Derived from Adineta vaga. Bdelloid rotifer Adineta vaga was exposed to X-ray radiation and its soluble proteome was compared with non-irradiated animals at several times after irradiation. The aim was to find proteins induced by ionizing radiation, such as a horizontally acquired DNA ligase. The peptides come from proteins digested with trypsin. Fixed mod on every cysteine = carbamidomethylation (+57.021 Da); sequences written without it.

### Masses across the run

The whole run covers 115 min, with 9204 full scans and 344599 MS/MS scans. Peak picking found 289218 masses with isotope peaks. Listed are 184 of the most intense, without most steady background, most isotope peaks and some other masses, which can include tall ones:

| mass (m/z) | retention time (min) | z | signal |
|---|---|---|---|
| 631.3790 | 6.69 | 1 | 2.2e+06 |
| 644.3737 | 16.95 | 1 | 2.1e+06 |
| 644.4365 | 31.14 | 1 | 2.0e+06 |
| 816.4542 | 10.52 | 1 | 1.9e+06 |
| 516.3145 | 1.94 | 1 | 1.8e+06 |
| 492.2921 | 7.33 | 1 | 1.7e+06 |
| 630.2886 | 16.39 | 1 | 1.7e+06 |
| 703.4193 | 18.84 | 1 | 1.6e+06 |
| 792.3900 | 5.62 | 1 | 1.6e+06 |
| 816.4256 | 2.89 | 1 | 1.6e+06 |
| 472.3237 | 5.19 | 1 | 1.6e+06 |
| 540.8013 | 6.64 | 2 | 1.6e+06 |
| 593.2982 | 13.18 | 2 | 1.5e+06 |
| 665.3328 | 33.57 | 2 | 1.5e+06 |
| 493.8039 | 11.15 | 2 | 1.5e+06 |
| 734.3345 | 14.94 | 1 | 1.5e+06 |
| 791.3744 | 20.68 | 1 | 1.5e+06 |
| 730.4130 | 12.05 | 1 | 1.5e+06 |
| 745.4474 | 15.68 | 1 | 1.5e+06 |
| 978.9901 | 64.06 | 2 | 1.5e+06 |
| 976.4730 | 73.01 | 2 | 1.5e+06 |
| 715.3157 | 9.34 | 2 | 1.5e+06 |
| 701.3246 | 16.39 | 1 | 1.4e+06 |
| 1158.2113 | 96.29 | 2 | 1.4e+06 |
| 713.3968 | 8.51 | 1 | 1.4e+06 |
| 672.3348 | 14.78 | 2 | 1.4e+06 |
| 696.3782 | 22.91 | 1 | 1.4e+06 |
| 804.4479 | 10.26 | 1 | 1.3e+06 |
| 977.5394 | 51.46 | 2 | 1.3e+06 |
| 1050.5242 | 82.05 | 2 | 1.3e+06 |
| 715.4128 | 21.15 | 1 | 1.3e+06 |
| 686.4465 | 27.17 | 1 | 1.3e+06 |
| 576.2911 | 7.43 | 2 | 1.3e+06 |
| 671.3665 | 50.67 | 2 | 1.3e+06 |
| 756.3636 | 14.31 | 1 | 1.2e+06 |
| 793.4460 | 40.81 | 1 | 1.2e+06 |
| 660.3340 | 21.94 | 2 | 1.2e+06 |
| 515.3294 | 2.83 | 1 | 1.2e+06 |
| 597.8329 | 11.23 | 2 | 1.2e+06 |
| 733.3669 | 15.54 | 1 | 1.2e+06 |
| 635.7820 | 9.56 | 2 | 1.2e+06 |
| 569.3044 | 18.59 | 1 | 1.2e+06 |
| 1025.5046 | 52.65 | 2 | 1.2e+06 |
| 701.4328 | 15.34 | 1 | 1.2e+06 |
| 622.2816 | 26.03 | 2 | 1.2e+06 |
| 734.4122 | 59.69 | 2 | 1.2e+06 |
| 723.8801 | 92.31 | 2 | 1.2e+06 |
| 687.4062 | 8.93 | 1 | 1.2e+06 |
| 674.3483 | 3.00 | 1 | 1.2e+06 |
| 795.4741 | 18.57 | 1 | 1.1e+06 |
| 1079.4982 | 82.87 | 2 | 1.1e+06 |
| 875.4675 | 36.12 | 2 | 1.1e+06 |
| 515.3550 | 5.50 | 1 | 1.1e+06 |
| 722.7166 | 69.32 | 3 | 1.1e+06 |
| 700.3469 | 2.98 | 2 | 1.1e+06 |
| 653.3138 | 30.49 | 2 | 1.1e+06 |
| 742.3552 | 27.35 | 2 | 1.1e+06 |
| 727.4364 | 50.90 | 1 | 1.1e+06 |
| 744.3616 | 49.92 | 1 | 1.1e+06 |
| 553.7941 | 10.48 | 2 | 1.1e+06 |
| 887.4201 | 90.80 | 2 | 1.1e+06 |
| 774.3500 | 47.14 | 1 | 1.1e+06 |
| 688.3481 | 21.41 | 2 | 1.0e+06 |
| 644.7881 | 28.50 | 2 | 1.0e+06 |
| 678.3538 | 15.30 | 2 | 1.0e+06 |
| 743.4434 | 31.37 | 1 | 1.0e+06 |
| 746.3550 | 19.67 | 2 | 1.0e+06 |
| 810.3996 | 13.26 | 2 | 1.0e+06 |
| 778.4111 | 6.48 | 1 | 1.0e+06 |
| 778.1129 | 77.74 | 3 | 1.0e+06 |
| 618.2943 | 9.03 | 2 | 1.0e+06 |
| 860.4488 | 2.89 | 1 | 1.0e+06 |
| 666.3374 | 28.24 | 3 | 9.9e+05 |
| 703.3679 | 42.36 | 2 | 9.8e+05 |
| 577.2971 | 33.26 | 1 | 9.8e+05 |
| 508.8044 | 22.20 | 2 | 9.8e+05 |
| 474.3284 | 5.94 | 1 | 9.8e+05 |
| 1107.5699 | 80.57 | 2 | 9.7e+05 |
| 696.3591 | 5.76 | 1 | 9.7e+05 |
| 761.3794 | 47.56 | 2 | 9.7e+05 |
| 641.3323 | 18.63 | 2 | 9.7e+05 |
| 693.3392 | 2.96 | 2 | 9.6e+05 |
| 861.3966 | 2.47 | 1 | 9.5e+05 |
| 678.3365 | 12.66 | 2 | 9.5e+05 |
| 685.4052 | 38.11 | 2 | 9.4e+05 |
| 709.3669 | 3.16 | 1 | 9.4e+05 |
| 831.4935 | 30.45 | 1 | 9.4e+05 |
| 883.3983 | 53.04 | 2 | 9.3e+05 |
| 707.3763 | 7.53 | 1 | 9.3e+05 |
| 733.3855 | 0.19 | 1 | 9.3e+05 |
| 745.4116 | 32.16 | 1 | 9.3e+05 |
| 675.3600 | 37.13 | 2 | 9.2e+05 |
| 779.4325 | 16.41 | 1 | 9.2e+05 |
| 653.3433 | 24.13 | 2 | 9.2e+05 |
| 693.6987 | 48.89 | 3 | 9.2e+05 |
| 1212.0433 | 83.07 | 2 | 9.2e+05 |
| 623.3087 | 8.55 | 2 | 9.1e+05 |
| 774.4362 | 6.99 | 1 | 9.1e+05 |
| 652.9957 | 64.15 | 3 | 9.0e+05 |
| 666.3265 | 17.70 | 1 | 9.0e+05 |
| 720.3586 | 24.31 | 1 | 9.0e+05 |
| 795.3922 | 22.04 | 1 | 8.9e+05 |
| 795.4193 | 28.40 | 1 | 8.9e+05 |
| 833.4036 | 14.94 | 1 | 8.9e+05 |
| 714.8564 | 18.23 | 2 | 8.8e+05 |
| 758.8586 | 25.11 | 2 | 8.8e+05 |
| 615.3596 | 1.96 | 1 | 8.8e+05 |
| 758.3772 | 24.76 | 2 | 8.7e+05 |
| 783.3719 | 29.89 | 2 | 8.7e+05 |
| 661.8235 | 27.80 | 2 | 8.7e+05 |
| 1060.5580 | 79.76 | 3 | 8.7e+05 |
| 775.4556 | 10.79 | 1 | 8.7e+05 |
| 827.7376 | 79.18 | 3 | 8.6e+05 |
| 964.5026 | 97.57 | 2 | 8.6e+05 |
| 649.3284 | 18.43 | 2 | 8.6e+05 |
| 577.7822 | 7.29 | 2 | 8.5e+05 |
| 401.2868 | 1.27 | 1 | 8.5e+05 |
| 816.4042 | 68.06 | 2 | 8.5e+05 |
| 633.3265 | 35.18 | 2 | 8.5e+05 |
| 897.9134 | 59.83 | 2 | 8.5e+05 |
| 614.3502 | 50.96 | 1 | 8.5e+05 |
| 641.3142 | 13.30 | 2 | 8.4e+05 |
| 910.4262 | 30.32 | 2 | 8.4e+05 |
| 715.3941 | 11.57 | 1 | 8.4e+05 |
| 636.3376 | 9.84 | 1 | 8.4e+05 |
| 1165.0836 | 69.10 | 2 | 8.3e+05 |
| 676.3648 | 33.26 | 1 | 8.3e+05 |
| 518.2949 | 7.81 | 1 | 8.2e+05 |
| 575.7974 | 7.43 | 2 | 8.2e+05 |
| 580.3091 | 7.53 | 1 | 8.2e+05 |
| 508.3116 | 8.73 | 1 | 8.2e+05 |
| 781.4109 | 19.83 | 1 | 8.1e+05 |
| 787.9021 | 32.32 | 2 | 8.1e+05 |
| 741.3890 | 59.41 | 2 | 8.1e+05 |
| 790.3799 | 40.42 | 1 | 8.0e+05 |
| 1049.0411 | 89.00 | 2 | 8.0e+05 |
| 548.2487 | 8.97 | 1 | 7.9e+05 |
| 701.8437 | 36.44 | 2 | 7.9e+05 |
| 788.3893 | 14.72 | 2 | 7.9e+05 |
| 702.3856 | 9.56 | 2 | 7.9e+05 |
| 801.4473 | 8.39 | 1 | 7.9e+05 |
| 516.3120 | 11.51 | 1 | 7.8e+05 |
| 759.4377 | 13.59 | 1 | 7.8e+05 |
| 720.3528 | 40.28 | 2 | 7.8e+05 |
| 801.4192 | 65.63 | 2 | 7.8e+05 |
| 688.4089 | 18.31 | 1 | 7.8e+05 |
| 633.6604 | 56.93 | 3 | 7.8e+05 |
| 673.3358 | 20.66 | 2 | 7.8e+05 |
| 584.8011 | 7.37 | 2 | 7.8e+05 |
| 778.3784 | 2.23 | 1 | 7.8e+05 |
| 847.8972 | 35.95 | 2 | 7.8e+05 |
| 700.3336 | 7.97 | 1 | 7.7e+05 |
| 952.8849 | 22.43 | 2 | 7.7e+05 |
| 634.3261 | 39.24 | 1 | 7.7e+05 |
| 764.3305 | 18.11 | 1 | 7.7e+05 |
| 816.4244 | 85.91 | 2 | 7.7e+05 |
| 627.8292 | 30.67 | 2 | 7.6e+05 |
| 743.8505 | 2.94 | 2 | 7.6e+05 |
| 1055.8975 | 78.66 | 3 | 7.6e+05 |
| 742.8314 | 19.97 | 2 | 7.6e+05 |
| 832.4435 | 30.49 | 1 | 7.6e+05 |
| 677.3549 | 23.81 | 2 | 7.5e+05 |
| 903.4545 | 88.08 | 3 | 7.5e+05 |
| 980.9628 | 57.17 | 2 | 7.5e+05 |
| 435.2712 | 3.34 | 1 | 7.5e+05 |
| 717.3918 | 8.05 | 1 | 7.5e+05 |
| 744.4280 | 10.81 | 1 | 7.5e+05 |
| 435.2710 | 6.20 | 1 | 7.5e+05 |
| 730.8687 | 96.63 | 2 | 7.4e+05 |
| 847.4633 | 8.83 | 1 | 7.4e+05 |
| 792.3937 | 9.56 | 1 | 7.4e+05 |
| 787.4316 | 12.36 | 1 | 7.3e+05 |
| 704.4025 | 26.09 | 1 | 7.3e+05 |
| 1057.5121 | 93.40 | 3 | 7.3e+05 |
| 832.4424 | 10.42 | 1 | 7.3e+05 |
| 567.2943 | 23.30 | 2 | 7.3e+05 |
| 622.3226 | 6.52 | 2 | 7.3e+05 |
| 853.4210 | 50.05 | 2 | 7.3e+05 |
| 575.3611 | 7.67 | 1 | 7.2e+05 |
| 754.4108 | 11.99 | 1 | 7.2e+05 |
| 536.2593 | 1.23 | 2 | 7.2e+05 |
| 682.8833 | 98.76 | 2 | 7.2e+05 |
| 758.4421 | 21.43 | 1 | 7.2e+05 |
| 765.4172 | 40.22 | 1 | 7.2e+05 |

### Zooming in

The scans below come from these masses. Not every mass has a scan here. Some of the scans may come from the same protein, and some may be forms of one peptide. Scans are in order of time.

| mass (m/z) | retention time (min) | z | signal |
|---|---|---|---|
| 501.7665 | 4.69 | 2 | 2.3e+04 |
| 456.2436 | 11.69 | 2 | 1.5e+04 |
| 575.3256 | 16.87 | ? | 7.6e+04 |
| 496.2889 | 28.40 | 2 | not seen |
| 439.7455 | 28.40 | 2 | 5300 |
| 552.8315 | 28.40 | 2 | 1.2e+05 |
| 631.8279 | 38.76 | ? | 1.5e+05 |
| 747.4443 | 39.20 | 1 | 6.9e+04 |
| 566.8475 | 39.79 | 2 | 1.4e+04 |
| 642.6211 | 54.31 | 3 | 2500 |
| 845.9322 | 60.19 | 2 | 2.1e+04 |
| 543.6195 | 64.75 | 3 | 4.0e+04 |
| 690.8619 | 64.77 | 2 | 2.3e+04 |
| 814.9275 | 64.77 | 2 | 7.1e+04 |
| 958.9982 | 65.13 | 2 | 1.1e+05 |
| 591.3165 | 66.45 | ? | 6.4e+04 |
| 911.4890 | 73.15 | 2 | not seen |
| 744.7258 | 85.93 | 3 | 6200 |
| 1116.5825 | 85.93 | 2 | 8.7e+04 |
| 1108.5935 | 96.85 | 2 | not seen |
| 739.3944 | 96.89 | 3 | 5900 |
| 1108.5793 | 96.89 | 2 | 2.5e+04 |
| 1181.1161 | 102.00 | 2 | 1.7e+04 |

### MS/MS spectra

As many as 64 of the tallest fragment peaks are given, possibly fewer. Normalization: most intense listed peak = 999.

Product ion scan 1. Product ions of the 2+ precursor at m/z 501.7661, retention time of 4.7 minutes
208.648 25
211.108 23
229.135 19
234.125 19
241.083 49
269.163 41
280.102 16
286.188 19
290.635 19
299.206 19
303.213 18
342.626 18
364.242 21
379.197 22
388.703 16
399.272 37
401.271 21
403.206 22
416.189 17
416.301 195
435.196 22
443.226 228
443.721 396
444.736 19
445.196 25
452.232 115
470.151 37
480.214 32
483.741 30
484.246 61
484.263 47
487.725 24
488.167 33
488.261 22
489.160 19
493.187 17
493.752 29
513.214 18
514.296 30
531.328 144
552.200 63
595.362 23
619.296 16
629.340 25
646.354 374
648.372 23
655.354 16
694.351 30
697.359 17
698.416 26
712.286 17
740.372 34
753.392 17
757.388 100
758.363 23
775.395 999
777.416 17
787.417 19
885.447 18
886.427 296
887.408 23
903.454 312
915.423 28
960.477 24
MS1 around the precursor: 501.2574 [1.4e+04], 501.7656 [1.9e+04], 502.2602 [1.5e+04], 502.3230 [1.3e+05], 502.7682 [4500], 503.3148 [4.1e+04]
Candidate: VQEDDLKR (prob. 0.99)
Source protein: a variant or close relative of T-complex protein 1 subunit eta (XAT740_LOCUS27253, A0A815B8G1, Adineta ricciae)
Annotated peaks: 303.213 is y2+ +KR; 416.301 is y3+ +L; 531.328 is y4+ +D; 646.354 is y5+ +D; 775.395 is y6+ +E; 903.454 is y7+ +Q; 452.232 is y7++; 286.188 is y2-NH3+; 399.272 is y3-NH3+; 514.296 is y4-NH3+; 757.388 is y6-H2O+; 758.363 is y6-NH3+; 379.197 is y6-H2O++; 885.447 is y7-H2O+; 886.427 is y7-NH3+; 443.226 is y7-H2O++; 443.721 is y7-NH3++; 211.108 is b2-NH3+; 488.167 is internal QEDD

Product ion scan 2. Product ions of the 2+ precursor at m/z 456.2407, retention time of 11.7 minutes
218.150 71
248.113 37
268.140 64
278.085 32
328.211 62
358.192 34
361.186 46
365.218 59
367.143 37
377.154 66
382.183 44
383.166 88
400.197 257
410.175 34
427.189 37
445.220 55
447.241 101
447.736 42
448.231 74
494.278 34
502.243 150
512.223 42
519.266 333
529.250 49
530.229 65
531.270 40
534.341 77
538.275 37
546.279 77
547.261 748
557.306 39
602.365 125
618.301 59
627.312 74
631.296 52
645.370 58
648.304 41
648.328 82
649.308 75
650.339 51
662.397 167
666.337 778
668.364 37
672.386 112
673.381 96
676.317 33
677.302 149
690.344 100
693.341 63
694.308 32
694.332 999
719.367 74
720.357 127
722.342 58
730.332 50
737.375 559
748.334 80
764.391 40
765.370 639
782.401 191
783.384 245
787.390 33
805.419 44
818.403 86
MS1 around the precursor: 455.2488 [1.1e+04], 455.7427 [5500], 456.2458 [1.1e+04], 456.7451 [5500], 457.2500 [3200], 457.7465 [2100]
Candidate: QRDFFAK (prob. 0.90)
Source protein: T-complex protein 1 subunit eta (XAT740_LOCUS27253, A0A815B8G1, Adineta ricciae)
Annotated peaks: 218.150 is y2+ +AK; 365.218 is y3+ +F; 627.312 is y5+ +DF; 400.197 is b3+ +QRD; 547.261 is b4+ +F; 694.332 is b5+ +F; 765.370 is b6+ +A; 494.278 is y4-H2O+; 268.140 is b2-NH3+; 382.183 is b3-H2O+; 383.166 is b3-NH3+; 529.250 is b4-H2O+; 530.229 is b4-NH3+; 676.317 is b5-H2O+; 677.302 is b5-NH3+; 748.334 is b6-NH3+; 519.266 is a4+; 666.337 is a5+; 737.375 is a6+; 447.241 is prec-H2O++

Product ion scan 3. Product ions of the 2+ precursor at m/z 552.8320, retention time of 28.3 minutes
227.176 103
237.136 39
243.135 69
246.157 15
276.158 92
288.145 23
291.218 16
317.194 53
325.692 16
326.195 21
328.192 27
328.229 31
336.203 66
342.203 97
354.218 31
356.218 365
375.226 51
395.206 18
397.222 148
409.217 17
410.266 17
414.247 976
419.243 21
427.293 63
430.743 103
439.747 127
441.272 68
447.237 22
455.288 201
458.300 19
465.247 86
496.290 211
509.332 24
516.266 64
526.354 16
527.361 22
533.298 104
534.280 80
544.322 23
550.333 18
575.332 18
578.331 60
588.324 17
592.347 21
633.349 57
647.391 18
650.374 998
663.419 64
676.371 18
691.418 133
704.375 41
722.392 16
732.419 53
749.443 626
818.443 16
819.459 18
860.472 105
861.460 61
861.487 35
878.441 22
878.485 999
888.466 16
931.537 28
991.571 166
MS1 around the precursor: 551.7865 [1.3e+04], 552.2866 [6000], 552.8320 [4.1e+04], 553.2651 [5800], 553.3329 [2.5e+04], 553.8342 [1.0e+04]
Candidate: LLEVVHPAAR (prob. 0.99)
Source protein: T-complex protein 1 subunit eta (XAT740_LOCUS27253, A0A815B8G1, Adineta ricciae)
Annotated peaks: 246.157 is y2+ +AR; 317.194 is y3+ +A; 414.247 is y4+ +P; 276.158 is y5++ +H; 650.374 is y6+ +V; 325.692 is y6++; 749.443 is y7+ +V; 375.226 is y7++; 878.485 is y8+ +E; 439.747 is y8++; 991.571 is y9+ +L; 496.290 is y9++; 227.176 is b2+ +LL; 356.218 is b3+ +E; 455.288 is b4+ +V; 691.418 is b6+ +VH; 397.222 is y4-NH3+; 534.280 is y5-NH3+; 633.349 is y6-NH3+; 732.419 is y7-NH3+; 860.472 is y8-H2O+; 861.460 is y8-NH3+; 430.743 is y8-H2O++; 427.293 is a4+; 663.419 is a6+; 544.322 is prec-NH3++; 237.136 is internal VH; 243.135 is internal LE; 336.203 is internal VVH; 342.203 is internal LEV; 441.272 is internal LEVV; 465.247 is internal EVVH

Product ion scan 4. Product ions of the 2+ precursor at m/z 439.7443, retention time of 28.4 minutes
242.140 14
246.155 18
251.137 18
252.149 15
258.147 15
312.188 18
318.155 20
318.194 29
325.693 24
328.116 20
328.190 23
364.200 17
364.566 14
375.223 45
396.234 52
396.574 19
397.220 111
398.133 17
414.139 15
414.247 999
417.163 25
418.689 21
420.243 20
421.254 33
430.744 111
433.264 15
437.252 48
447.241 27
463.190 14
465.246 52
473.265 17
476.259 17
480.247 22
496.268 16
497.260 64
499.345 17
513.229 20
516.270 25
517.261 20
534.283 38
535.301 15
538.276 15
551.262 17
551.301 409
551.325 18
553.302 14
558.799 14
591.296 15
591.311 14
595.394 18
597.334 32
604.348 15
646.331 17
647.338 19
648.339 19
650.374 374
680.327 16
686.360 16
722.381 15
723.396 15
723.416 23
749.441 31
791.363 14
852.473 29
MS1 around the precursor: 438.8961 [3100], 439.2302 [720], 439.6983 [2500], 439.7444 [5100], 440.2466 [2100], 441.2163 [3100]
Against scan 3, this peptide measures about 226.18 Da lighter. The two peak together, so the shorter may have broken off the longer in the ion source. Recurring here: scan 3's y2+, y4+, y6+, y6++, y7+ and y7++. Shifted by that mass: scan 3's b6+ to 465.246 (b4+ here).
Candidate: EVVHPAAR (prob. 0.98)
Source protein: T-complex protein 1 subunit eta (XAT740_LOCUS27253, A0A815B8G1, Adineta ricciae)
Annotated peaks: 246.155 is y2+ +AR; 414.247 is y4+ +PA; 551.301 is y5+ +H; 650.374 is y6+ +V; 325.693 is y6++; 749.441 is y7+ +V; 375.223 is y7++; 328.190 is b3+ +EVV; 465.246 is b4+ +H; 396.234 is y4-H2O+; 397.220 is y4-NH3+; 534.283 is y5-NH3+; 447.241 is b4-H2O+; 686.360 is b7-H2O+; 437.252 is a4+; 430.744 is prec-H2O++

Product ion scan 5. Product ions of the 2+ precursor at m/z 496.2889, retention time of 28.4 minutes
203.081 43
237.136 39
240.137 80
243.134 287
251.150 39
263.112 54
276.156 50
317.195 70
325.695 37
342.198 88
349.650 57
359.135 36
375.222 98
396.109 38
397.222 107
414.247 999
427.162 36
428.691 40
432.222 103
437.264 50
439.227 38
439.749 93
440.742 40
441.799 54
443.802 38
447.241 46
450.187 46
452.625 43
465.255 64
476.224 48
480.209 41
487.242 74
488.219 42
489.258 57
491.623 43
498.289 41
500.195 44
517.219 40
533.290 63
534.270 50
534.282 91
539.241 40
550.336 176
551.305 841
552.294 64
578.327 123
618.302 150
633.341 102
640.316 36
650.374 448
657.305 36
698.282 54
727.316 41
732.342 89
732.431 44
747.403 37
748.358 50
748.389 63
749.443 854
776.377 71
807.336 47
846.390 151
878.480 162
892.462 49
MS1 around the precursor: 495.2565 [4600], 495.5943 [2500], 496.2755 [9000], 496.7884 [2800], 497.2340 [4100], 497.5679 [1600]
Against scan 3, this peptide measures about 113.09 Da lighter. Recurring here: scan 3's y4+, y5++, y6+, y6++, y7+, y7++, y8+ and y8++. Moved by the same mass: scan 3's b3+ to 243.134 (b2+ here), b4+ to 342.198 (b3+ here), b6+ to 578.327 (b5+ here).
Candidate: LEVVHPAAR (prob. 0.99)
Source protein: T-complex protein 1 subunit eta (XAT740_LOCUS27253, A0A815B8G1, Adineta ricciae)
Annotated peaks: 317.195 is y3+ +AAR; 414.247 is y4+ +P; 551.305 is y5+ +H; 276.156 is y5++; 650.374 is y6+ +V; 325.695 is y6++; 749.443 is y7+ +V; 375.222 is y7++; 878.480 is y8+ +E; 439.749 is y8++; 243.134 is b2+ +LE; 342.198 is b3+ +V; 578.327 is b5+ +VH; 397.222 is y4-NH3+; 534.282 is y5-NH3+; 633.341 is y6-NH3+; 550.336 is a5+; 237.136 is internal VH

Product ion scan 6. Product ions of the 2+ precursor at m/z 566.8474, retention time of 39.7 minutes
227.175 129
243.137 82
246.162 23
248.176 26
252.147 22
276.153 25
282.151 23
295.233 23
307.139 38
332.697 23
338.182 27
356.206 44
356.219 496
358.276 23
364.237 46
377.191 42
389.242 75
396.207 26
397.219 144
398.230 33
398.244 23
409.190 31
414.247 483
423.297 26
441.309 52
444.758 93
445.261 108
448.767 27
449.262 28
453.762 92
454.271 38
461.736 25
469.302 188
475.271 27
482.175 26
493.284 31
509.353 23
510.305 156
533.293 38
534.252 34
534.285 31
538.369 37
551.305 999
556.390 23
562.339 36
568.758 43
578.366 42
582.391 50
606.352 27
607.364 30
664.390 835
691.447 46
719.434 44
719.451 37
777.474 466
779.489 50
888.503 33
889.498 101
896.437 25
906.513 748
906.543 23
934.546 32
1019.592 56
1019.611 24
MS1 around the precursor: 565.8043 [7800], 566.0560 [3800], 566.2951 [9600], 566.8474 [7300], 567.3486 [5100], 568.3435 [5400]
Candidate: LLEIIHPAAR (prob. 0.99)
Source protein: a variant or close relative of T-complex protein 1 subunit eta (XAT740_LOCUS27253, A0A815B8G1, Adineta ricciae)
Annotated peaks: 414.247 is y4+; 551.305 is y5+ +H; 276.153 is y5++; 664.390 is y6+ +I; 332.697 is y6++; 777.474 is y7+ +I; 389.242 is y7++; 906.513 is y8+ +E; 453.762 is y8++; 1019.592 is y9+ +L; 510.305 is y9++; 227.175 is b2+ +LL; 356.219 is b3+ +E; 469.302 is b4+ +I; 582.391 is b5+ +I; 719.451 is b6+ +H; 397.219 is y4-NH3+; 534.285 is y5-NH3+; 888.503 is y8-H2O+; 889.498 is y8-NH3+; 444.758 is y8-H2O++; 441.309 is a4+; 691.447 is a6+; 364.237 is internal IIH; 377.191 is internal HPAA

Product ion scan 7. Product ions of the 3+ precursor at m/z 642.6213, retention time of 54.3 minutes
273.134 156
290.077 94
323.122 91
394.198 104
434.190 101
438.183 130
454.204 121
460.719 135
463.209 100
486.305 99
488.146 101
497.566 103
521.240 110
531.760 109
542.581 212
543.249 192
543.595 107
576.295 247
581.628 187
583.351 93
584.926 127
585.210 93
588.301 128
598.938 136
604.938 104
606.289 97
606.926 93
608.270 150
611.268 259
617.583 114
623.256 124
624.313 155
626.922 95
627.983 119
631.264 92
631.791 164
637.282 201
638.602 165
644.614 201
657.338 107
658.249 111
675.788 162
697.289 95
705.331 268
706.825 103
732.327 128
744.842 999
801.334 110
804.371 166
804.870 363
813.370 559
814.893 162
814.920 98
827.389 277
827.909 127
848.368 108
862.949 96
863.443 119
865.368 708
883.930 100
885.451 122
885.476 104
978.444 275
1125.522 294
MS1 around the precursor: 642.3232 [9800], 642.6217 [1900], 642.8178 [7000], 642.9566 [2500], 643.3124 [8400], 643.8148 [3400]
Candidate: NWHPEHFLCELCQR (prob. 0.99)
Source protein: T-complex protein 1 subunit eta (XAT740_LOCUS27253, A0A815B8G1, Adineta ricciae)
Annotated peaks: 463.209 is y3+ +CQR; 576.295 is y4+ +L; 705.331 is y5+ +E; 865.368 is y6+ +C; 978.444 is y7+ +L; 1125.522 is y8+ +F; 631.791 is y9++ +H; 744.842 is y11++ +PE; 813.370 is y12++ +H; 542.581 is y12+++; 438.183 is b3+ +NWH; 801.334 is b6+ +PEH; 611.268 is b9++ +FLC; 675.788 is b10++ +E; 732.327 is b11++ +L; 804.371 is y12-H2O++; 804.870 is y12-NH3++; 273.134 is a2+; 624.313 is internal PEHFL

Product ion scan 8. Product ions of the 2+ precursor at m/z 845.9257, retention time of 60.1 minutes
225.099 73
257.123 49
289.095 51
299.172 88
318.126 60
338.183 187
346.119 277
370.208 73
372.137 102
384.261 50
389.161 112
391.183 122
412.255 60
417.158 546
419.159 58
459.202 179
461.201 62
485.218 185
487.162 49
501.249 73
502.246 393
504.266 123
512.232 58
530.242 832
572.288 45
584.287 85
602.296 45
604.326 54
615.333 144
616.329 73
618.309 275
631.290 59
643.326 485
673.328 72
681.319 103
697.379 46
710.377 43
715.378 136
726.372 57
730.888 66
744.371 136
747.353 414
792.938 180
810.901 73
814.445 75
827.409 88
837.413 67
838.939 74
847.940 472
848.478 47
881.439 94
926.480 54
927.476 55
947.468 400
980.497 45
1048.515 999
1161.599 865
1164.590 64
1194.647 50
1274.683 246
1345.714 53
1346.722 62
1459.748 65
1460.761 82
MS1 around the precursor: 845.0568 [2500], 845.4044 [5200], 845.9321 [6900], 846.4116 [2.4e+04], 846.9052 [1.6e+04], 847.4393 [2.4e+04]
Candidate: ACGGAIITTIENLDDK (prob. 0.90)
Source protein: a variant or close relative of T-complex protein 1 subunit eta (XAT740_LOCUS27253, A0A815B8G1, Adineta ricciae)
Annotated peaks: 947.468 is y8+; 1048.515 is y9+ +T; 1161.599 is y10+ +I; 1274.683 is y11+ +I; 1345.714 is y12+ +A; 1459.748 is y14+ +GG; 289.095 is b3+ +ACG; 346.119 is b4+ +G; 417.158 is b5+ +A; 530.242 is b6+ +I; 643.326 is b7+ +I; 744.371 is b8+ +T; 572.288 is y10-H2O++; 512.232 is b6-H2O+; 726.372 is b8-H2O+; 827.409 is b9-H2O+; 389.161 is a5+; 502.246 is a6+; 837.413 is prec-NH3++; 299.172 is internal GGAI; 1346.722 is y12+ isotope; 1460.761 is y14+ isotope

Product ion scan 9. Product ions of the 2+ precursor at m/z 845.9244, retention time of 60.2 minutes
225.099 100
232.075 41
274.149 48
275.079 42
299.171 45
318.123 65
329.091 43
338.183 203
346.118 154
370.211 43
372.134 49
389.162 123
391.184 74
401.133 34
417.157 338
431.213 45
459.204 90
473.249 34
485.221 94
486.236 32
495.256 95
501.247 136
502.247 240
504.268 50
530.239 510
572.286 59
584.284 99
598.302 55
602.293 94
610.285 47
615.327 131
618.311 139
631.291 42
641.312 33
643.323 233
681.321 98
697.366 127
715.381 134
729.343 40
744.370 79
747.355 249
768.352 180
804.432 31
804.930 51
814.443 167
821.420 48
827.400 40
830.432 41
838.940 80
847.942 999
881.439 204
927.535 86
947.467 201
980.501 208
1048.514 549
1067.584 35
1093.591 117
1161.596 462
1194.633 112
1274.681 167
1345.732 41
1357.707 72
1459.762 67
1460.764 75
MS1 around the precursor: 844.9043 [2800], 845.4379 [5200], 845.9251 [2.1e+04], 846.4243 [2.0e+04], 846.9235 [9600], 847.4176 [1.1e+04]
Same precursor as scan 8 and at about the same time. Recurring here: that scan's b7+, b8+, y8+, y9+, y10+, y11+, y12+ and y14+.
Candidate: ACGGAIITTIENLDDK (prob. 0.90)
Source protein: a variant or close relative of T-complex protein 1 subunit eta (XAT740_LOCUS27253, A0A815B8G1, Adineta ricciae)
Annotated peaks: 947.467 is y8+; 1048.514 is y9+ +T; 1161.596 is y10+ +I; 1274.681 is y11+ +I; 1345.732 is y12+ +A; 1459.762 is y14+ +GG; 232.075 is b2+ +AC; 346.118 is b4+ +GG; 417.157 is b5+ +A; 530.239 is b6+ +I; 643.323 is b7+ +I; 744.370 is b8+ +T; 827.400 is b9-H2O+; 318.123 is a4+; 389.162 is a5+; 502.247 is a6+; 615.327 is a7+; 275.079 is internal CGG; 299.171 is internal GGAI; 1460.764 is y14+ isotope

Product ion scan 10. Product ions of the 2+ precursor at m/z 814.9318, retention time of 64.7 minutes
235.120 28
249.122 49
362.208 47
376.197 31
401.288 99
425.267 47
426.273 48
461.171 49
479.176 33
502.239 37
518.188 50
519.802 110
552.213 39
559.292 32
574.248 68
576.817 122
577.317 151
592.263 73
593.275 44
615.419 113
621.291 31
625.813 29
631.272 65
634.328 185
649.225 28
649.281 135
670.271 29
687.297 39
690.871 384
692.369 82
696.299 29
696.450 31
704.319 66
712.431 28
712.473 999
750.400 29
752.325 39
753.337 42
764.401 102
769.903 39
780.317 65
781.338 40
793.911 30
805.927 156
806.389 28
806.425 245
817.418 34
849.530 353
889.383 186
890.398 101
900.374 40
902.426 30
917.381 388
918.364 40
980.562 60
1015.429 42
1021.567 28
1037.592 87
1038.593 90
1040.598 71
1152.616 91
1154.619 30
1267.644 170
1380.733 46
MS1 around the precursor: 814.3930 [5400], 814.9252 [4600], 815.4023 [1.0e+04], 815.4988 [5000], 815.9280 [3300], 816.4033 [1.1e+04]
Candidate: unidentified

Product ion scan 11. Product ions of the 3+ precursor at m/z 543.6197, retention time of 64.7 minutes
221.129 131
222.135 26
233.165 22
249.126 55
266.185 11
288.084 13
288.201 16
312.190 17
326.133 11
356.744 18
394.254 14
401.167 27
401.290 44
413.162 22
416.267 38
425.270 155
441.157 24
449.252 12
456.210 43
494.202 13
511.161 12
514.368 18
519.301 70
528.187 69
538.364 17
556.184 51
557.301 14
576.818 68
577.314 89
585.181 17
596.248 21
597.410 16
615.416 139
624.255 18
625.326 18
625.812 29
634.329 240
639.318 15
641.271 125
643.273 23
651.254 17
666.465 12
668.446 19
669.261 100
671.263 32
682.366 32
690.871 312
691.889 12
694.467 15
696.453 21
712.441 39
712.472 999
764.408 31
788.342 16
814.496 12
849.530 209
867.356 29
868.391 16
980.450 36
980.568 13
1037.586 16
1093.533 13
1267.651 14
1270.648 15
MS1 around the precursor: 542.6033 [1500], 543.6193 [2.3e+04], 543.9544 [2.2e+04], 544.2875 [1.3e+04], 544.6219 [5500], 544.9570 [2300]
Candidate: TFVEDGMHPTIIIR (prob. 0.99)
Source protein: a variant or close relative of T-complex protein 1 subunit eta (XAT740_LOCUS27253, A0A815B8G1, Adineta ricciae)
Annotated peaks: 288.201 is y2+ +IR; 401.290 is y3+ +I; 514.368 is y4+ +I; 615.416 is y5+ +T; 712.472 is y6+ +P; 356.744 is y6++; 849.530 is y7+ +H; 425.270 is y7++; 980.568 is y8+ +M; 1037.586 is y9+ +G; 519.301 is y9++; 576.818 is y10++ +D; 690.871 is y12++ +VE; 764.408 is y13++ +F; 249.126 is b2+ +TF; 597.410 is y5-H2O+; 694.467 is y6-H2O+; 416.267 is y7-H2O++; 682.366 is y12-NH3++; 221.129 is a2+; 312.190 is internal PTI; 401.167 is internal VEDG; 441.157 is internal DGMH; 449.252 is internal HPTI; 538.364 is internal PTIII

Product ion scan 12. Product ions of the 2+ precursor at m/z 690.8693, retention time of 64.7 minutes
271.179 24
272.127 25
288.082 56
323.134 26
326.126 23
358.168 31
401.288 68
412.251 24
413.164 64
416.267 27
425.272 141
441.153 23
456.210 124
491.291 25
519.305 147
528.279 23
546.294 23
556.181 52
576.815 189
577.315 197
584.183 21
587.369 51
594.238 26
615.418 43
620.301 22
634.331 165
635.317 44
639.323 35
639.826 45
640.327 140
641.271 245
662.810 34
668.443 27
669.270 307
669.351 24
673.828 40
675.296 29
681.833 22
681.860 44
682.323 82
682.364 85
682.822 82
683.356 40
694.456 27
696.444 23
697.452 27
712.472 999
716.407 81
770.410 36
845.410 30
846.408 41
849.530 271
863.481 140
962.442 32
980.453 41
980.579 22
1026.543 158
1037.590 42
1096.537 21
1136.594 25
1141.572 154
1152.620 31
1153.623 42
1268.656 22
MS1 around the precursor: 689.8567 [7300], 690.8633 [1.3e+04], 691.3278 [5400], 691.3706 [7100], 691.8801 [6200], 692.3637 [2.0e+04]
Compared with scan 11, the neutral mass is about 248.11 Da lighter. The two peak together, so the shorter may have broken off the longer in the ion source. The peaks in common include that scan's y5+, y6+, y7+, y7++, y8+, y9+, y9++ and y10++.
Candidate: VEDGMHPTIIIR (prob. 0.99)
Source protein: T-complex protein 1 subunit eta (XAT740_LOCUS27253, A0A815B8G1, Adineta ricciae)
Annotated peaks: 401.288 is y3+ +IIR; 615.418 is y5+ +TI; 712.472 is y6+ +P; 849.530 is y7+ +H; 425.272 is y7++; 980.579 is y8+ +M; 1037.590 is y9+ +G; 519.305 is y9++; 1152.620 is y10+ +D; 576.815 is y10++; 669.270 is b6+; 980.453 is b9+ +PTI; 271.179 is y2-NH3+; 694.456 is y6-H2O+; 416.267 is y7-H2O++; 326.126 is b6-H2O++; 962.442 is b9-H2O+; 641.271 is a6+; 681.860 is prec-H2O++; 682.364 is prec-NH3++; 441.153 is internal DGMH; 577.315 is y10++ isotope; 1153.623 is y10+ isotope

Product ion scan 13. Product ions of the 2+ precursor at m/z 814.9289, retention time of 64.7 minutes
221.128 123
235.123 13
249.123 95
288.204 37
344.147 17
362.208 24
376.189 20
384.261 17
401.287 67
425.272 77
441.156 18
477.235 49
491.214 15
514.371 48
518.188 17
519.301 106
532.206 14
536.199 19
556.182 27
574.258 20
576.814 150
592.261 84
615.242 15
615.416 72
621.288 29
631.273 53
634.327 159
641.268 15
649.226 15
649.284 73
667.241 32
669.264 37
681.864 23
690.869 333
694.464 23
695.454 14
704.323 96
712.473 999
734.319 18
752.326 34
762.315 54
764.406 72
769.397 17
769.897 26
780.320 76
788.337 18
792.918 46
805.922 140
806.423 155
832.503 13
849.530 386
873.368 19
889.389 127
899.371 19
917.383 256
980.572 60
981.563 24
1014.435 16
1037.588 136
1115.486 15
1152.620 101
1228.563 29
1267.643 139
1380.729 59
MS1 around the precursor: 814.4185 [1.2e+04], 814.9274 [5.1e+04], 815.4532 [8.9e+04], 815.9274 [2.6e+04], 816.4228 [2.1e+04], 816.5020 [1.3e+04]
Same neutral mass as scan 11, at another charge and at about the same time. Shared peaks include scan 11's y7+, y7++, y8+, y9+, y9++, y10++, y12++ and y13++.
Candidate: TFVEDGMHPTIIIR (prob. 0.99)
Source protein: a variant or close relative of T-complex protein 1 subunit eta (XAT740_LOCUS27253, A0A815B8G1, Adineta ricciae)
Annotated peaks: 288.204 is y2+ +IR; 401.287 is y3+ +I; 514.371 is y4+ +I; 615.416 is y5+ +T; 712.473 is y6+ +P; 849.530 is y7+ +H; 425.272 is y7++; 980.572 is y8+ +M; 1037.588 is y9+ +G; 519.301 is y9++; 1152.620 is y10+ +D; 576.814 is y10++; 1380.729 is y12+ +VE; 690.869 is y12++; 764.406 is y13++ +F; 249.123 is b2+ +TF; 477.235 is b4+ +VE; 592.261 is b5+ +D; 649.284 is b6+ +G; 780.320 is b7+ +M; 917.383 is b8+ +H; 1014.435 is b9+ +P; 1115.486 is b10+ +T; 1228.563 is b11+ +I; 384.261 is y3-NH3+; 694.464 is y6-H2O+; 832.503 is y7-NH3+; 681.864 is y12-H2O++; 631.273 is b6-H2O+; 762.315 is b7-H2O+; 899.371 is b8-H2O+; 221.128 is a2+; 621.288 is a6+; 752.326 is a7+; 889.389 is a8+; 805.922 is prec-H2O++; 344.147 is internal VED; 376.189 is internal FVE; 441.156 is internal DGMH; 491.214 is internal FVED; 806.423 is prec-H2O++ isotope

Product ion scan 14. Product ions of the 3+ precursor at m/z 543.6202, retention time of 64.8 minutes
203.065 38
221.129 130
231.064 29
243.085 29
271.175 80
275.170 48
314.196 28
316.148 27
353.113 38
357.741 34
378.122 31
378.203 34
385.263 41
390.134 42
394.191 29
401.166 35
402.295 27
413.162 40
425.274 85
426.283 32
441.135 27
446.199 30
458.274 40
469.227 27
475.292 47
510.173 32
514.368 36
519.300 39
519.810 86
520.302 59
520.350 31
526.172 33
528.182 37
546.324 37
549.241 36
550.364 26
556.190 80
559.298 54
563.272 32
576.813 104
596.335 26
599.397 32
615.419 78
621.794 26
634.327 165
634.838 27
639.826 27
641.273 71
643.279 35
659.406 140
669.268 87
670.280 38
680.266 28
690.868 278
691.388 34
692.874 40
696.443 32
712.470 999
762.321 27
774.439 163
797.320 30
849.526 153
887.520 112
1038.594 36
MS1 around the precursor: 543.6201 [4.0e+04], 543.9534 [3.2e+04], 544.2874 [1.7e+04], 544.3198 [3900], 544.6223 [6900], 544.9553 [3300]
Same precursor as scan 11 and at about the same time. Shared peaks include that scan's y4+, y5+, y6+, y7+, y9++, y10++ and y12++.
Candidate: TFVEDGMHPTIIIR (prob. 0.98)
Source protein: a variant or close relative of T-complex protein 1 subunit eta (XAT740_LOCUS27253, A0A815B8G1, Adineta ricciae)
Annotated peaks: 514.368 is y4+; 615.419 is y5+ +T; 712.470 is y6+ +P; 849.526 is y7+ +H; 519.300 is y9++ +GM; 576.813 is y10++ +D; 690.868 is y12++ +VE; 271.175 is y2-NH3+; 549.241 is b10-H2O++; 221.129 is a2+; 401.166 is internal VEDG; 425.274 is internal PTII

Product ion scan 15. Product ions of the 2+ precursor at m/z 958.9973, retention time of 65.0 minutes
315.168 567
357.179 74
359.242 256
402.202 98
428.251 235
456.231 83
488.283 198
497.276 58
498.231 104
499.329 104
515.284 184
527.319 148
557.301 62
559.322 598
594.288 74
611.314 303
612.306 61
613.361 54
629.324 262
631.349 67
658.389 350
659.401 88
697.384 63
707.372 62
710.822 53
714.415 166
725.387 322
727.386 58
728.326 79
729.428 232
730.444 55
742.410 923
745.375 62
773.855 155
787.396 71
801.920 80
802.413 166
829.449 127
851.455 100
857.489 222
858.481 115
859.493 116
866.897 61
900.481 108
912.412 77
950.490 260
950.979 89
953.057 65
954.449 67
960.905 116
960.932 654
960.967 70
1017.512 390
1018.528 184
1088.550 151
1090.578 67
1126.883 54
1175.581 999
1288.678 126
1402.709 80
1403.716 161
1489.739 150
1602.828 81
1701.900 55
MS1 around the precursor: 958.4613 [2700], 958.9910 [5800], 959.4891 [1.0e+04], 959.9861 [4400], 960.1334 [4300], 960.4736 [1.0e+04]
Candidate: SQVLSNISACQAVAEAIR (prob. 0.99)
Source protein: a variant or close relative of T-complex protein 1 subunit eta (XAT740_LOCUS27253, A0A815B8G1, Adineta ricciae)
Annotated peaks: 359.242 is y3+ +AIR; 488.283 is y4+ +E; 559.322 is y5+ +A; 658.389 is y6+ +V; 729.428 is y7+ +A; 857.489 is y8+ +Q; 1017.512 is y9+ +C; 1088.550 is y10+ +A; 1175.581 is y11+ +S; 1288.678 is y12+ +I; 1402.709 is y13+ +N; 1489.739 is y14+ +S; 745.375 is y14++; 1602.828 is y15+ +L; 801.920 is y15++; 1701.900 is y16+ +V; 851.455 is y16++; 315.168 is b3+ +SQV; 428.251 is b4+ +L; 515.284 is b5+ +S; 629.324 is b6+ +N; 742.410 is b7+ +I; 829.449 is b8+ +S; 900.481 is b9+ +A; 497.276 is b5-H2O+; 611.314 is b6-H2O+; 612.306 is b6-NH3+; 725.387 is b7-NH3+; 714.415 is a7+; 950.490 is prec-NH3++; 402.202 is internal SNIS

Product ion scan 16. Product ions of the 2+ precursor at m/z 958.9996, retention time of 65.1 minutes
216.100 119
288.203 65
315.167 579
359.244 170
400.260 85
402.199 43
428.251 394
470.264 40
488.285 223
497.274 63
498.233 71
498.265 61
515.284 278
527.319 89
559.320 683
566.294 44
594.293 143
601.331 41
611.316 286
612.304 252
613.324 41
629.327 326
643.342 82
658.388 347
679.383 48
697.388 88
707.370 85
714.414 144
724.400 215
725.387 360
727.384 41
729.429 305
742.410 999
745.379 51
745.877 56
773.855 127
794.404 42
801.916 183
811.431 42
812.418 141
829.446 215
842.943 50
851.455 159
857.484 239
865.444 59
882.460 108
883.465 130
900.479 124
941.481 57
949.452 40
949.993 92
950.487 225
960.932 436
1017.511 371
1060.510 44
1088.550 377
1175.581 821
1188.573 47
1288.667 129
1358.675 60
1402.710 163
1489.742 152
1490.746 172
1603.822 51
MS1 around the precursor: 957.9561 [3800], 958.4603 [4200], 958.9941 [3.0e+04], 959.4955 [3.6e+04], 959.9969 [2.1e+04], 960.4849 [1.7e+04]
The same precursor as scan 15 and at about the same time. Recurring here: scan 15's y10+, y11+, y12+, y13+, y14+, y14++, y15++ and y16++.
Candidate: SQVLSNISACQAVAEAIR (prob. 0.99)
Source protein: a variant or close relative of T-complex protein 1 subunit eta (XAT740_LOCUS27253, A0A815B8G1, Adineta ricciae)
Annotated peaks: 288.203 is y2+ +IR; 359.244 is y3+ +A; 488.285 is y4+ +E; 559.320 is y5+ +A; 658.388 is y6+ +V; 729.429 is y7+ +A; 857.484 is y8+ +Q; 1017.511 is y9+ +C; 1088.550 is y10+ +A; 1175.581 is y11+ +S; 1288.667 is y12+ +I; 1402.710 is y13+ +N; 1489.742 is y14+ +S; 745.379 is y14++; 801.916 is y15++ +L; 851.455 is y16++ +V; 216.100 is b2+ +SQ; 315.167 is b3+ +V; 428.251 is b4+ +L; 515.284 is b5+ +S; 629.327 is b6+ +N; 742.410 is b7+ +I; 829.446 is b8+ +S; 900.479 is b9+ +A; 1060.510 is b10+ +C; 1188.573 is b11+ +Q; 1358.675 is b13+ +AV; 842.943 is y16-NH3++; 497.274 is b5-H2O+; 498.265 is b5-NH3+; 611.316 is b6-H2O+; 612.304 is b6-NH3+; 724.400 is b7-H2O+; 725.387 is b7-NH3+; 811.431 is b8-H2O+; 812.418 is b8-NH3+; 882.460 is b9-H2O+; 883.465 is b9-NH3+; 601.331 is a6+; 714.414 is a7+; 949.993 is prec-H2O++; 950.487 is prec-NH3++; 402.199 is internal SNIS; 745.877 is y14++ isotope; 1490.746 is y14+ isotope

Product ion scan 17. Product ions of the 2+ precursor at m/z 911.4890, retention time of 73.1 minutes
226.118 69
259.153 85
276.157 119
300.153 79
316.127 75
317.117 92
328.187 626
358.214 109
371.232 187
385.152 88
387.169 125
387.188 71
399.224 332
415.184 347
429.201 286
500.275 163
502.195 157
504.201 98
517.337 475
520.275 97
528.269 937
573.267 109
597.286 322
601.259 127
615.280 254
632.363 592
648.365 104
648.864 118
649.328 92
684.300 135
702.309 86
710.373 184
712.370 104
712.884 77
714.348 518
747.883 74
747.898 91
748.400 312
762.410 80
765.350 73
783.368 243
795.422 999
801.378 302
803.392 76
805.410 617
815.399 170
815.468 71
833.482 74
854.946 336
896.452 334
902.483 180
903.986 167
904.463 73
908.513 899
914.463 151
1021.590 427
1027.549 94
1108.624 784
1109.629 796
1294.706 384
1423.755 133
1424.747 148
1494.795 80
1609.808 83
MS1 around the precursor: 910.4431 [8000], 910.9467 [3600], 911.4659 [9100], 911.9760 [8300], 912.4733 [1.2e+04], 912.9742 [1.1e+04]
Candidate: IVDAEWSILYN(+0.98)KLEK (prob. 0.99)
Source protein: a variant or close relative of T-complex protein 1 subunit eta (XAT740_LOCUS27253, A0A815B8G1, Adineta ricciae)
Annotated peaks: 276.157 is y2+ +EK; 517.337 is y4+ +KL; 632.363 is y5+ +N(+0.98); 795.422 is y6+ +Y; 908.513 is y7+ +L; 1021.590 is y8+ +I; 1108.624 is y9+ +S; 1294.706 is y10+ +W; 1423.755 is y11+ +E; 712.370 is y11++; 1494.795 is y12+ +A; 747.898 is y12++; 1609.808 is y13+ +D; 805.410 is y13++; 854.946 is y14++ +V; 328.187 is b3+ +IVD; 399.224 is b4+ +A; 528.269 is b5+ +E; 714.348 is b6+ +W; 801.378 is b7+ +S; 914.463 is b8+ +I; 1027.549 is b9+ +L; 371.232 is y3-H2O+; 783.368 is b7-H2O+; 896.452 is b8-H2O+; 500.275 is a5+; 902.483 is prec-H2O++; 316.127 is internal EW; 387.169 is internal AEW; 415.184 is internal VDAE; 502.195 is internal DAEW; 520.275 is internal LYN(+0.98)K; 1109.629 is y9+ isotope; 1424.747 is y11+ isotope

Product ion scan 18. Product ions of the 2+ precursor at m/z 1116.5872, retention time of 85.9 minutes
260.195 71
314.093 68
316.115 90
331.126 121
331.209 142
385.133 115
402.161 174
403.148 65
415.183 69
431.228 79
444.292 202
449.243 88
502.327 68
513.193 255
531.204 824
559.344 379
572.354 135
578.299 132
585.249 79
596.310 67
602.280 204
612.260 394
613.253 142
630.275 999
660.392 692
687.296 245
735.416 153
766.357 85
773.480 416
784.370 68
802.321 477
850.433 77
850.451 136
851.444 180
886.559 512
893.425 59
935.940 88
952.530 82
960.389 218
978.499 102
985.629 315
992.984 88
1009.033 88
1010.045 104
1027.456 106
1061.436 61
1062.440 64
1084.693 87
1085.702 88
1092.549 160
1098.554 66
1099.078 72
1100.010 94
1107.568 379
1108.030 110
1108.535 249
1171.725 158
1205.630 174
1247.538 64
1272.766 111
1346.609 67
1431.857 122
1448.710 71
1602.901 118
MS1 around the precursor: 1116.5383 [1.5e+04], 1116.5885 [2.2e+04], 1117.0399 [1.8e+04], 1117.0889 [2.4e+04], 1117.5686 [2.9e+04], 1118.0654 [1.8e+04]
Candidate: SQDAEVGDGTTSVVLLTGEILK (prob. 0.99)
Source protein: a variant or close relative of T-complex protein 1 subunit eta (XAT740_LOCUS27253, A0A815B8G1, Adineta ricciae)
Annotated peaks: 260.195 is y2+ +LK; 502.327 is y4+ +EI; 559.344 is y5+ +G; 660.392 is y6+ +T; 773.480 is y7+ +L; 886.559 is y8+ +L; 985.629 is y9+ +V; 1084.693 is y10+ +V; 1171.725 is y11+ +S; 1272.766 is y12+ +T; 1602.901 is y16+; 1009.033 is y20++; 331.126 is b3+ +SQD; 402.161 is b4+ +A; 531.204 is b5+ +E; 630.275 is b6+ +V; 687.296 is b7+ +G; 802.321 is b8+ +D; 960.389 is b10+ +GT; 1061.436 is b11+ +T; 1247.538 is b13+ +SV; 1346.609 is b14+ +V; 314.093 is b3-NH3+; 385.133 is b4-NH3+; 513.193 is b5-H2O+; 612.260 is b6-H2O+; 613.253 is b6-NH3+; 602.280 is a6+; 1107.568 is prec-H2O++; 316.115 is internal DAE; 415.183 is internal DAEV; 1062.440 is b11+ isotope; 1085.702 is y10+ isotope

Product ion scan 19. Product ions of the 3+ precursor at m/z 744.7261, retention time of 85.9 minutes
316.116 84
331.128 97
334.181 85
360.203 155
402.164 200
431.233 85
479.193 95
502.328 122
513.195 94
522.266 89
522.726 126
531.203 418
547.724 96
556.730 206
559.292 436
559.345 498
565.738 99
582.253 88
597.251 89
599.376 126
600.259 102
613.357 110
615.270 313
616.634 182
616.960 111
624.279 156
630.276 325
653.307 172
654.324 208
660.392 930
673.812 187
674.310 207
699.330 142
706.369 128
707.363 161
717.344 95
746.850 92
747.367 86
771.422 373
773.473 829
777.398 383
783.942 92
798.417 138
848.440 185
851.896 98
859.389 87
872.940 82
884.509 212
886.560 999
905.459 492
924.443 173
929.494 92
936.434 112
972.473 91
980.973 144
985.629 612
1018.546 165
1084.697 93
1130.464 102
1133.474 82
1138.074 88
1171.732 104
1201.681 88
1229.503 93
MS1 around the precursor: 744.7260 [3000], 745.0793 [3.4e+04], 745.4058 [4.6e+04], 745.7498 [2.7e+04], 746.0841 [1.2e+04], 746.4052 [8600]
Same neutral mass as scan 18, at another charge and at about the same time. Shared peaks include scan 18's y4+, y5+, y6+, y7+, y8+, y9+, y10+ and y11+.
Candidate: SQDAEVGDGTTSVVLLTGEILK (prob. 0.99)
Source protein: a variant or close relative of T-complex protein 1 subunit eta (XAT740_LOCUS27253, A0A815B8G1, Adineta ricciae)
Annotated peaks: 502.328 is y4+; 559.345 is y5+ +G; 660.392 is y6+ +T; 773.473 is y7+ +L; 886.560 is y8+ +L; 985.629 is y9+ +V; 1084.697 is y10+ +V; 1171.732 is y11+ +S; 331.128 is b3+ +SQD; 402.164 is b4+ +A; 531.203 is b5+ +E; 630.276 is b6+ +V; 513.195 is b5-H2O+; 1130.464 is b12-H2O+; 316.116 is internal DAE

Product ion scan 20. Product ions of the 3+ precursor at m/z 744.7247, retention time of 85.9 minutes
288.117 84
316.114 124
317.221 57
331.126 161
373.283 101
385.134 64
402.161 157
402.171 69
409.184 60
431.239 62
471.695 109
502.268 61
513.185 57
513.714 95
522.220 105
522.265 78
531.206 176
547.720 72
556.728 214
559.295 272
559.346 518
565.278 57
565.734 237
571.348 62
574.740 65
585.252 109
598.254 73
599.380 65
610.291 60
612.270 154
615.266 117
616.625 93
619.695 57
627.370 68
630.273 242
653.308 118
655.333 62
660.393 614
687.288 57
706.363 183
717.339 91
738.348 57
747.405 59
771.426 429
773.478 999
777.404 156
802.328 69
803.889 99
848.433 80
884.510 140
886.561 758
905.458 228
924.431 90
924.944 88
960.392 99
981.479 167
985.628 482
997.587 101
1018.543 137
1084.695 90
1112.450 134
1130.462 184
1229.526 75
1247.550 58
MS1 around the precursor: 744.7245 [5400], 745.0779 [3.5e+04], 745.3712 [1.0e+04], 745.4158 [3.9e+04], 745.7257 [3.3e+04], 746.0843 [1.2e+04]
The same precursor as scan 19 and at about the same time. Shared peaks include that scan's b5+, b6+, y5+, y6+, y7+, y8+, y9+ and y10+.
Candidate: SQDAEVGDGTTSVVLLTGEILK (prob. 0.99)
Source protein: a variant or close relative of T-complex protein 1 subunit eta (XAT740_LOCUS27253, A0A815B8G1, Adineta ricciae)
Annotated peaks: 373.283 is y3+ +ILK; 559.346 is y5+ +GE; 660.393 is y6+ +T; 773.478 is y7+ +L; 886.561 is y8+ +L; 985.628 is y9+ +V; 1084.695 is y10+ +V; 331.126 is b3+ +SQD; 402.161 is b4+ +A; 531.206 is b5+ +E; 630.273 is b6+ +V; 687.288 is b7+ +G; 802.328 is b8+ +D; 960.392 is b10+ +GT; 1247.550 is b13+ +TSV; 385.134 is b4-NH3+; 612.270 is b6-H2O+; 1130.462 is b12-H2O+; 1229.526 is b13-H2O+; 288.117 is internal TGE; 316.114 is internal DAE

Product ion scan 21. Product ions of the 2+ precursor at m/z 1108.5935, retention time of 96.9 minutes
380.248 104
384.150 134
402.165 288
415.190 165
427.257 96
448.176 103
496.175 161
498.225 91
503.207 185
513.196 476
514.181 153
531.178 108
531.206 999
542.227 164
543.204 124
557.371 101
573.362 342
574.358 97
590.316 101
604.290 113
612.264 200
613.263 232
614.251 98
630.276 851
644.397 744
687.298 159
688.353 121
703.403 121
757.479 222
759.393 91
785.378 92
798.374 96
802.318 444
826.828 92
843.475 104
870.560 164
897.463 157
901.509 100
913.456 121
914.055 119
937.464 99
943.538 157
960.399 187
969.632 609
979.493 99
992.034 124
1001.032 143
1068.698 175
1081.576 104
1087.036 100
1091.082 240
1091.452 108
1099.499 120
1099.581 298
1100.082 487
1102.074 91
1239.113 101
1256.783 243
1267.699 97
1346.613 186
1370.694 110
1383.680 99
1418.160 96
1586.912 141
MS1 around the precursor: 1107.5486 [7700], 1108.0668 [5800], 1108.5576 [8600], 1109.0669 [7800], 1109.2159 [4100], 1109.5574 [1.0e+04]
Candidate: SQDAEVGDGTTSVVLLAAEILK (prob. 0.99)
Source protein: a variant or close relative of T-complex protein 1 subunit eta (XAT740_LOCUS27253, A0A815B8G1, Adineta ricciae)
Annotated peaks: 573.362 is y5+; 644.397 is y6+ +A; 757.479 is y7+ +L; 870.560 is y8+ +L; 969.632 is y9+ +V; 1068.698 is y10+ +V; 1256.783 is y12+ +TS; 1586.912 is y16+; 843.475 is y17++ +V; 943.538 is y19++ +AE; 1001.032 is y20++ +D; 402.165 is b4+; 531.206 is b5+ +E; 630.276 is b6+ +V; 687.298 is b7+ +G; 802.318 is b8+ +D; 960.399 is b10+ +GT; 1346.613 is b14+; 992.034 is y20-H2O++; 384.150 is b4-H2O+; 513.196 is b5-H2O+; 514.181 is b5-NH3+; 612.264 is b6-H2O+; 503.207 is a5+; 1099.581 is prec-H2O++; 1100.082 is prec-NH3++; 427.257 is internal AEIL

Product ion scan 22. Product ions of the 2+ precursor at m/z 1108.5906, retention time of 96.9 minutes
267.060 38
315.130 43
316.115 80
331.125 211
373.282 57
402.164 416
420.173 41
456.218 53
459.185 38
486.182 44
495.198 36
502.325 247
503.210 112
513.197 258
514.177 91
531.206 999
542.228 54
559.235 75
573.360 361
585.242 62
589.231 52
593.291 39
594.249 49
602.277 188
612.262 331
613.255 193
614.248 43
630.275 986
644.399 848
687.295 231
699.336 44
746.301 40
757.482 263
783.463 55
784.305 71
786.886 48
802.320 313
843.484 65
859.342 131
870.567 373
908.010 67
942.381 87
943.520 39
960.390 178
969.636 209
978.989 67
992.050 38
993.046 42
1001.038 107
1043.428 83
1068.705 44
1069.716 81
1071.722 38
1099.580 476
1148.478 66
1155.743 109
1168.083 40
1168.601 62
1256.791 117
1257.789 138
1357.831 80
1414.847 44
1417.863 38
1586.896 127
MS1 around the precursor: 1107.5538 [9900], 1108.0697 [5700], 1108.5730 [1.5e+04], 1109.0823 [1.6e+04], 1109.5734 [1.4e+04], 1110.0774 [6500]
Same precursor as scan 21 and at about the same time. Shared peaks include scan 21's y8+, y9+, y10+, y12+, y16+, y17++, y19++ and y20++.
Candidate: SQDAEVGDGTTSVVLLAAEILK (prob. 0.99)
Source protein: a variant or close relative of T-complex protein 1 subunit eta (XAT740_LOCUS27253, A0A815B8G1, Adineta ricciae)
Annotated peaks: 373.282 is y3+ +ILK; 502.325 is y4+ +E; 573.360 is y5+ +A; 644.399 is y6+ +A; 757.482 is y7+ +L; 870.567 is y8+ +L; 969.636 is y9+ +V; 1068.705 is y10+ +V; 1155.743 is y11+ +S; 1256.791 is y12+ +T; 1357.831 is y13+ +T; 1414.847 is y14+ +G; 1586.896 is y16+ +GD; 843.484 is y17++ +V; 908.010 is y18++ +E; 943.520 is y19++ +A; 1001.038 is y20++ +D; 331.125 is b3+ +SQD; 402.164 is b4+ +A; 531.206 is b5+ +E; 630.275 is b6+ +V; 687.295 is b7+ +G; 802.320 is b8+ +D; 859.342 is b9+ +G; 960.390 is b10+ +T; 1148.478 is b12+ +TS; 992.050 is y20-H2O++; 513.197 is b5-H2O+; 514.177 is b5-NH3+; 612.262 is b6-H2O+; 613.255 is b6-NH3+; 784.305 is b8-H2O+; 942.381 is b10-H2O+; 1043.428 is b11-H2O+; 503.210 is a5+; 602.277 is a6+; 1099.580 is prec-H2O++; 315.130 is internal QDA; 316.115 is internal DAE; 1257.789 is y12+ isotope

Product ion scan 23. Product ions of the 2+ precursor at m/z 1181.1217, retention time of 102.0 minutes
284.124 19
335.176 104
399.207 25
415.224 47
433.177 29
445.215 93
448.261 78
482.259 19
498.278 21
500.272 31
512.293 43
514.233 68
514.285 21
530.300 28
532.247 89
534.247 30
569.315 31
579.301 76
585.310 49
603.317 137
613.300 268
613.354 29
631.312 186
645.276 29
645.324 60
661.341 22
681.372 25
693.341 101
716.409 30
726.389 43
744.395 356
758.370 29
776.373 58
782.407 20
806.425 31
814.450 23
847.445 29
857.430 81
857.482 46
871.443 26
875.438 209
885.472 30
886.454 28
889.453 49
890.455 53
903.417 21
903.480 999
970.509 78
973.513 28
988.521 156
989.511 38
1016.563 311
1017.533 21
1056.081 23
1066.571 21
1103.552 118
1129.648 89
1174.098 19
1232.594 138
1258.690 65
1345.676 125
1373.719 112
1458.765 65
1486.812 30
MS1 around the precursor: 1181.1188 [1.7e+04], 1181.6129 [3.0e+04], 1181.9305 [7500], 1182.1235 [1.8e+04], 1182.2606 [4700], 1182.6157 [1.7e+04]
Candidate: MVVDSVLMLDELLPLNMIGMK (prob. 0.95)
Source protein: a variant or close relative of T-complex protein 1 subunit eta (XAT740_LOCUS27253, A0A815B8G1, Adineta ricciae)
Annotated peaks: 335.176 is y3+ +GMK; 448.261 is y4+ +I; 579.301 is y5+ +M; 693.341 is y6+ +N; 806.425 is y7+ +L; 903.480 is y8+ +P; 1016.563 is y9+ +L; 1129.648 is y10+ +L; 1258.690 is y11+ +E; 1373.719 is y12+ +D; 1486.812 is y13+ +L; 445.215 is b4+; 532.247 is b5+ +S; 631.312 is b6+ +V; 744.395 is b7+ +L; 875.438 is b8+ +M; 988.521 is b9+ +L; 1103.552 is b10+ +D; 1232.594 is b11+ +E; 1345.676 is b12+ +L; 1458.765 is b13+ +L; 886.454 is y8-NH3+; 514.233 is b5-H2O+; 613.300 is b6-H2O+; 726.389 is b7-H2O+; 857.430 is b8-H2O+; 970.509 is b9-H2O+; 603.317 is a6+; 847.445 is a8+; 569.315 is internal PLNMI

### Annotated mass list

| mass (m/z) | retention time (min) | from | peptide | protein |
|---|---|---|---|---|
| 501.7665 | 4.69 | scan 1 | VQEDDLKR | a variant or close relative of T-complex protein 1 subunit eta (A0A815B8G1) |
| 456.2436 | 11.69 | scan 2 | QRDFFAK | T-complex protein 1 subunit eta (A0A815B8G1) |
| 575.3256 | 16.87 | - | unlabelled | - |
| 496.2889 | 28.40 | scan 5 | LEVVHPAAR | T-complex protein 1 subunit eta (A0A815B8G1) |
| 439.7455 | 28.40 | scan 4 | EVVHPAAR | T-complex protein 1 subunit eta (A0A815B8G1) |
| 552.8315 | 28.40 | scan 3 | LLEVVHPAAR | T-complex protein 1 subunit eta (A0A815B8G1) |
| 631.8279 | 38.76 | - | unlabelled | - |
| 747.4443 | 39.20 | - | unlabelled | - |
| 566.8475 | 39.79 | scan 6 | LLEIIHPAAR | a variant or close relative of T-complex protein 1 subunit eta (A0A815B8G1) |
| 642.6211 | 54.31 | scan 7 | NWHPEHFLCELCQR | T-complex protein 1 subunit eta (A0A815B8G1) |
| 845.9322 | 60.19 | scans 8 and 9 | ACGGAIITTIENLDDK | a variant or close relative of T-complex protein 1 subunit eta (A0A815B8G1) |
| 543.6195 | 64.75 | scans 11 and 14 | TFVEDGMHPTIIIR | a variant or close relative of T-complex protein 1 subunit eta (A0A815B8G1) |
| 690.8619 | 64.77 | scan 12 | VEDGMHPTIIIR | T-complex protein 1 subunit eta (A0A815B8G1) |
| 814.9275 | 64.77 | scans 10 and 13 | TFVEDGMHPTIIIR | a variant or close relative of T-complex protein 1 subunit eta (A0A815B8G1) |
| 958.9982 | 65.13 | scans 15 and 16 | SQVLSNISACQAVAEAIR | a variant or close relative of T-complex protein 1 subunit eta (A0A815B8G1) |
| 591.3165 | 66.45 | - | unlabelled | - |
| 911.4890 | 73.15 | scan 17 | IVDAEWSILYN(+0.98)KLEK | a variant or close relative of T-complex protein 1 subunit eta (A0A815B8G1) |
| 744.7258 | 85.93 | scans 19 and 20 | SQDAEVGDGTTSVVLLTGEILK | a variant or close relative of T-complex protein 1 subunit eta (A0A815B8G1) |
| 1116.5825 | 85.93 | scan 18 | SQDAEVGDGTTSVVLLTGEILK | a variant or close relative of T-complex protein 1 subunit eta (A0A815B8G1) |
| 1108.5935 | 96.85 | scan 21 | SQDAEVGDGTTSVVLLAAEILK | a variant or close relative of T-complex protein 1 subunit eta (A0A815B8G1) |
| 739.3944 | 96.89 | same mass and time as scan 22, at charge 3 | SQDAEVGDGTTSVVLLAAEILK | a variant or close relative of T-complex protein 1 subunit eta (A0A815B8G1) |
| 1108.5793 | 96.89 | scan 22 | SQDAEVGDGTTSVVLLAAEILK | a variant or close relative of T-complex protein 1 subunit eta (A0A815B8G1) |
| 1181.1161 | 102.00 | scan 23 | MVVDSVLMLDELLPLNMIGMK | a variant or close relative of T-complex protein 1 subunit eta (A0A815B8G1) |

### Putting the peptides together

- Scans 1, 2, 3, 4, 5, 6, 7, 8, 9, 11, 12, 13, 14, 15, 16, 17, 18, 19, 20, 21, 22 and 23: 15 peptides of T-complex protein 1 subunit eta (XAT740_LOCUS27253, A0A815B8G1, Adineta ricciae) or of its close relatives.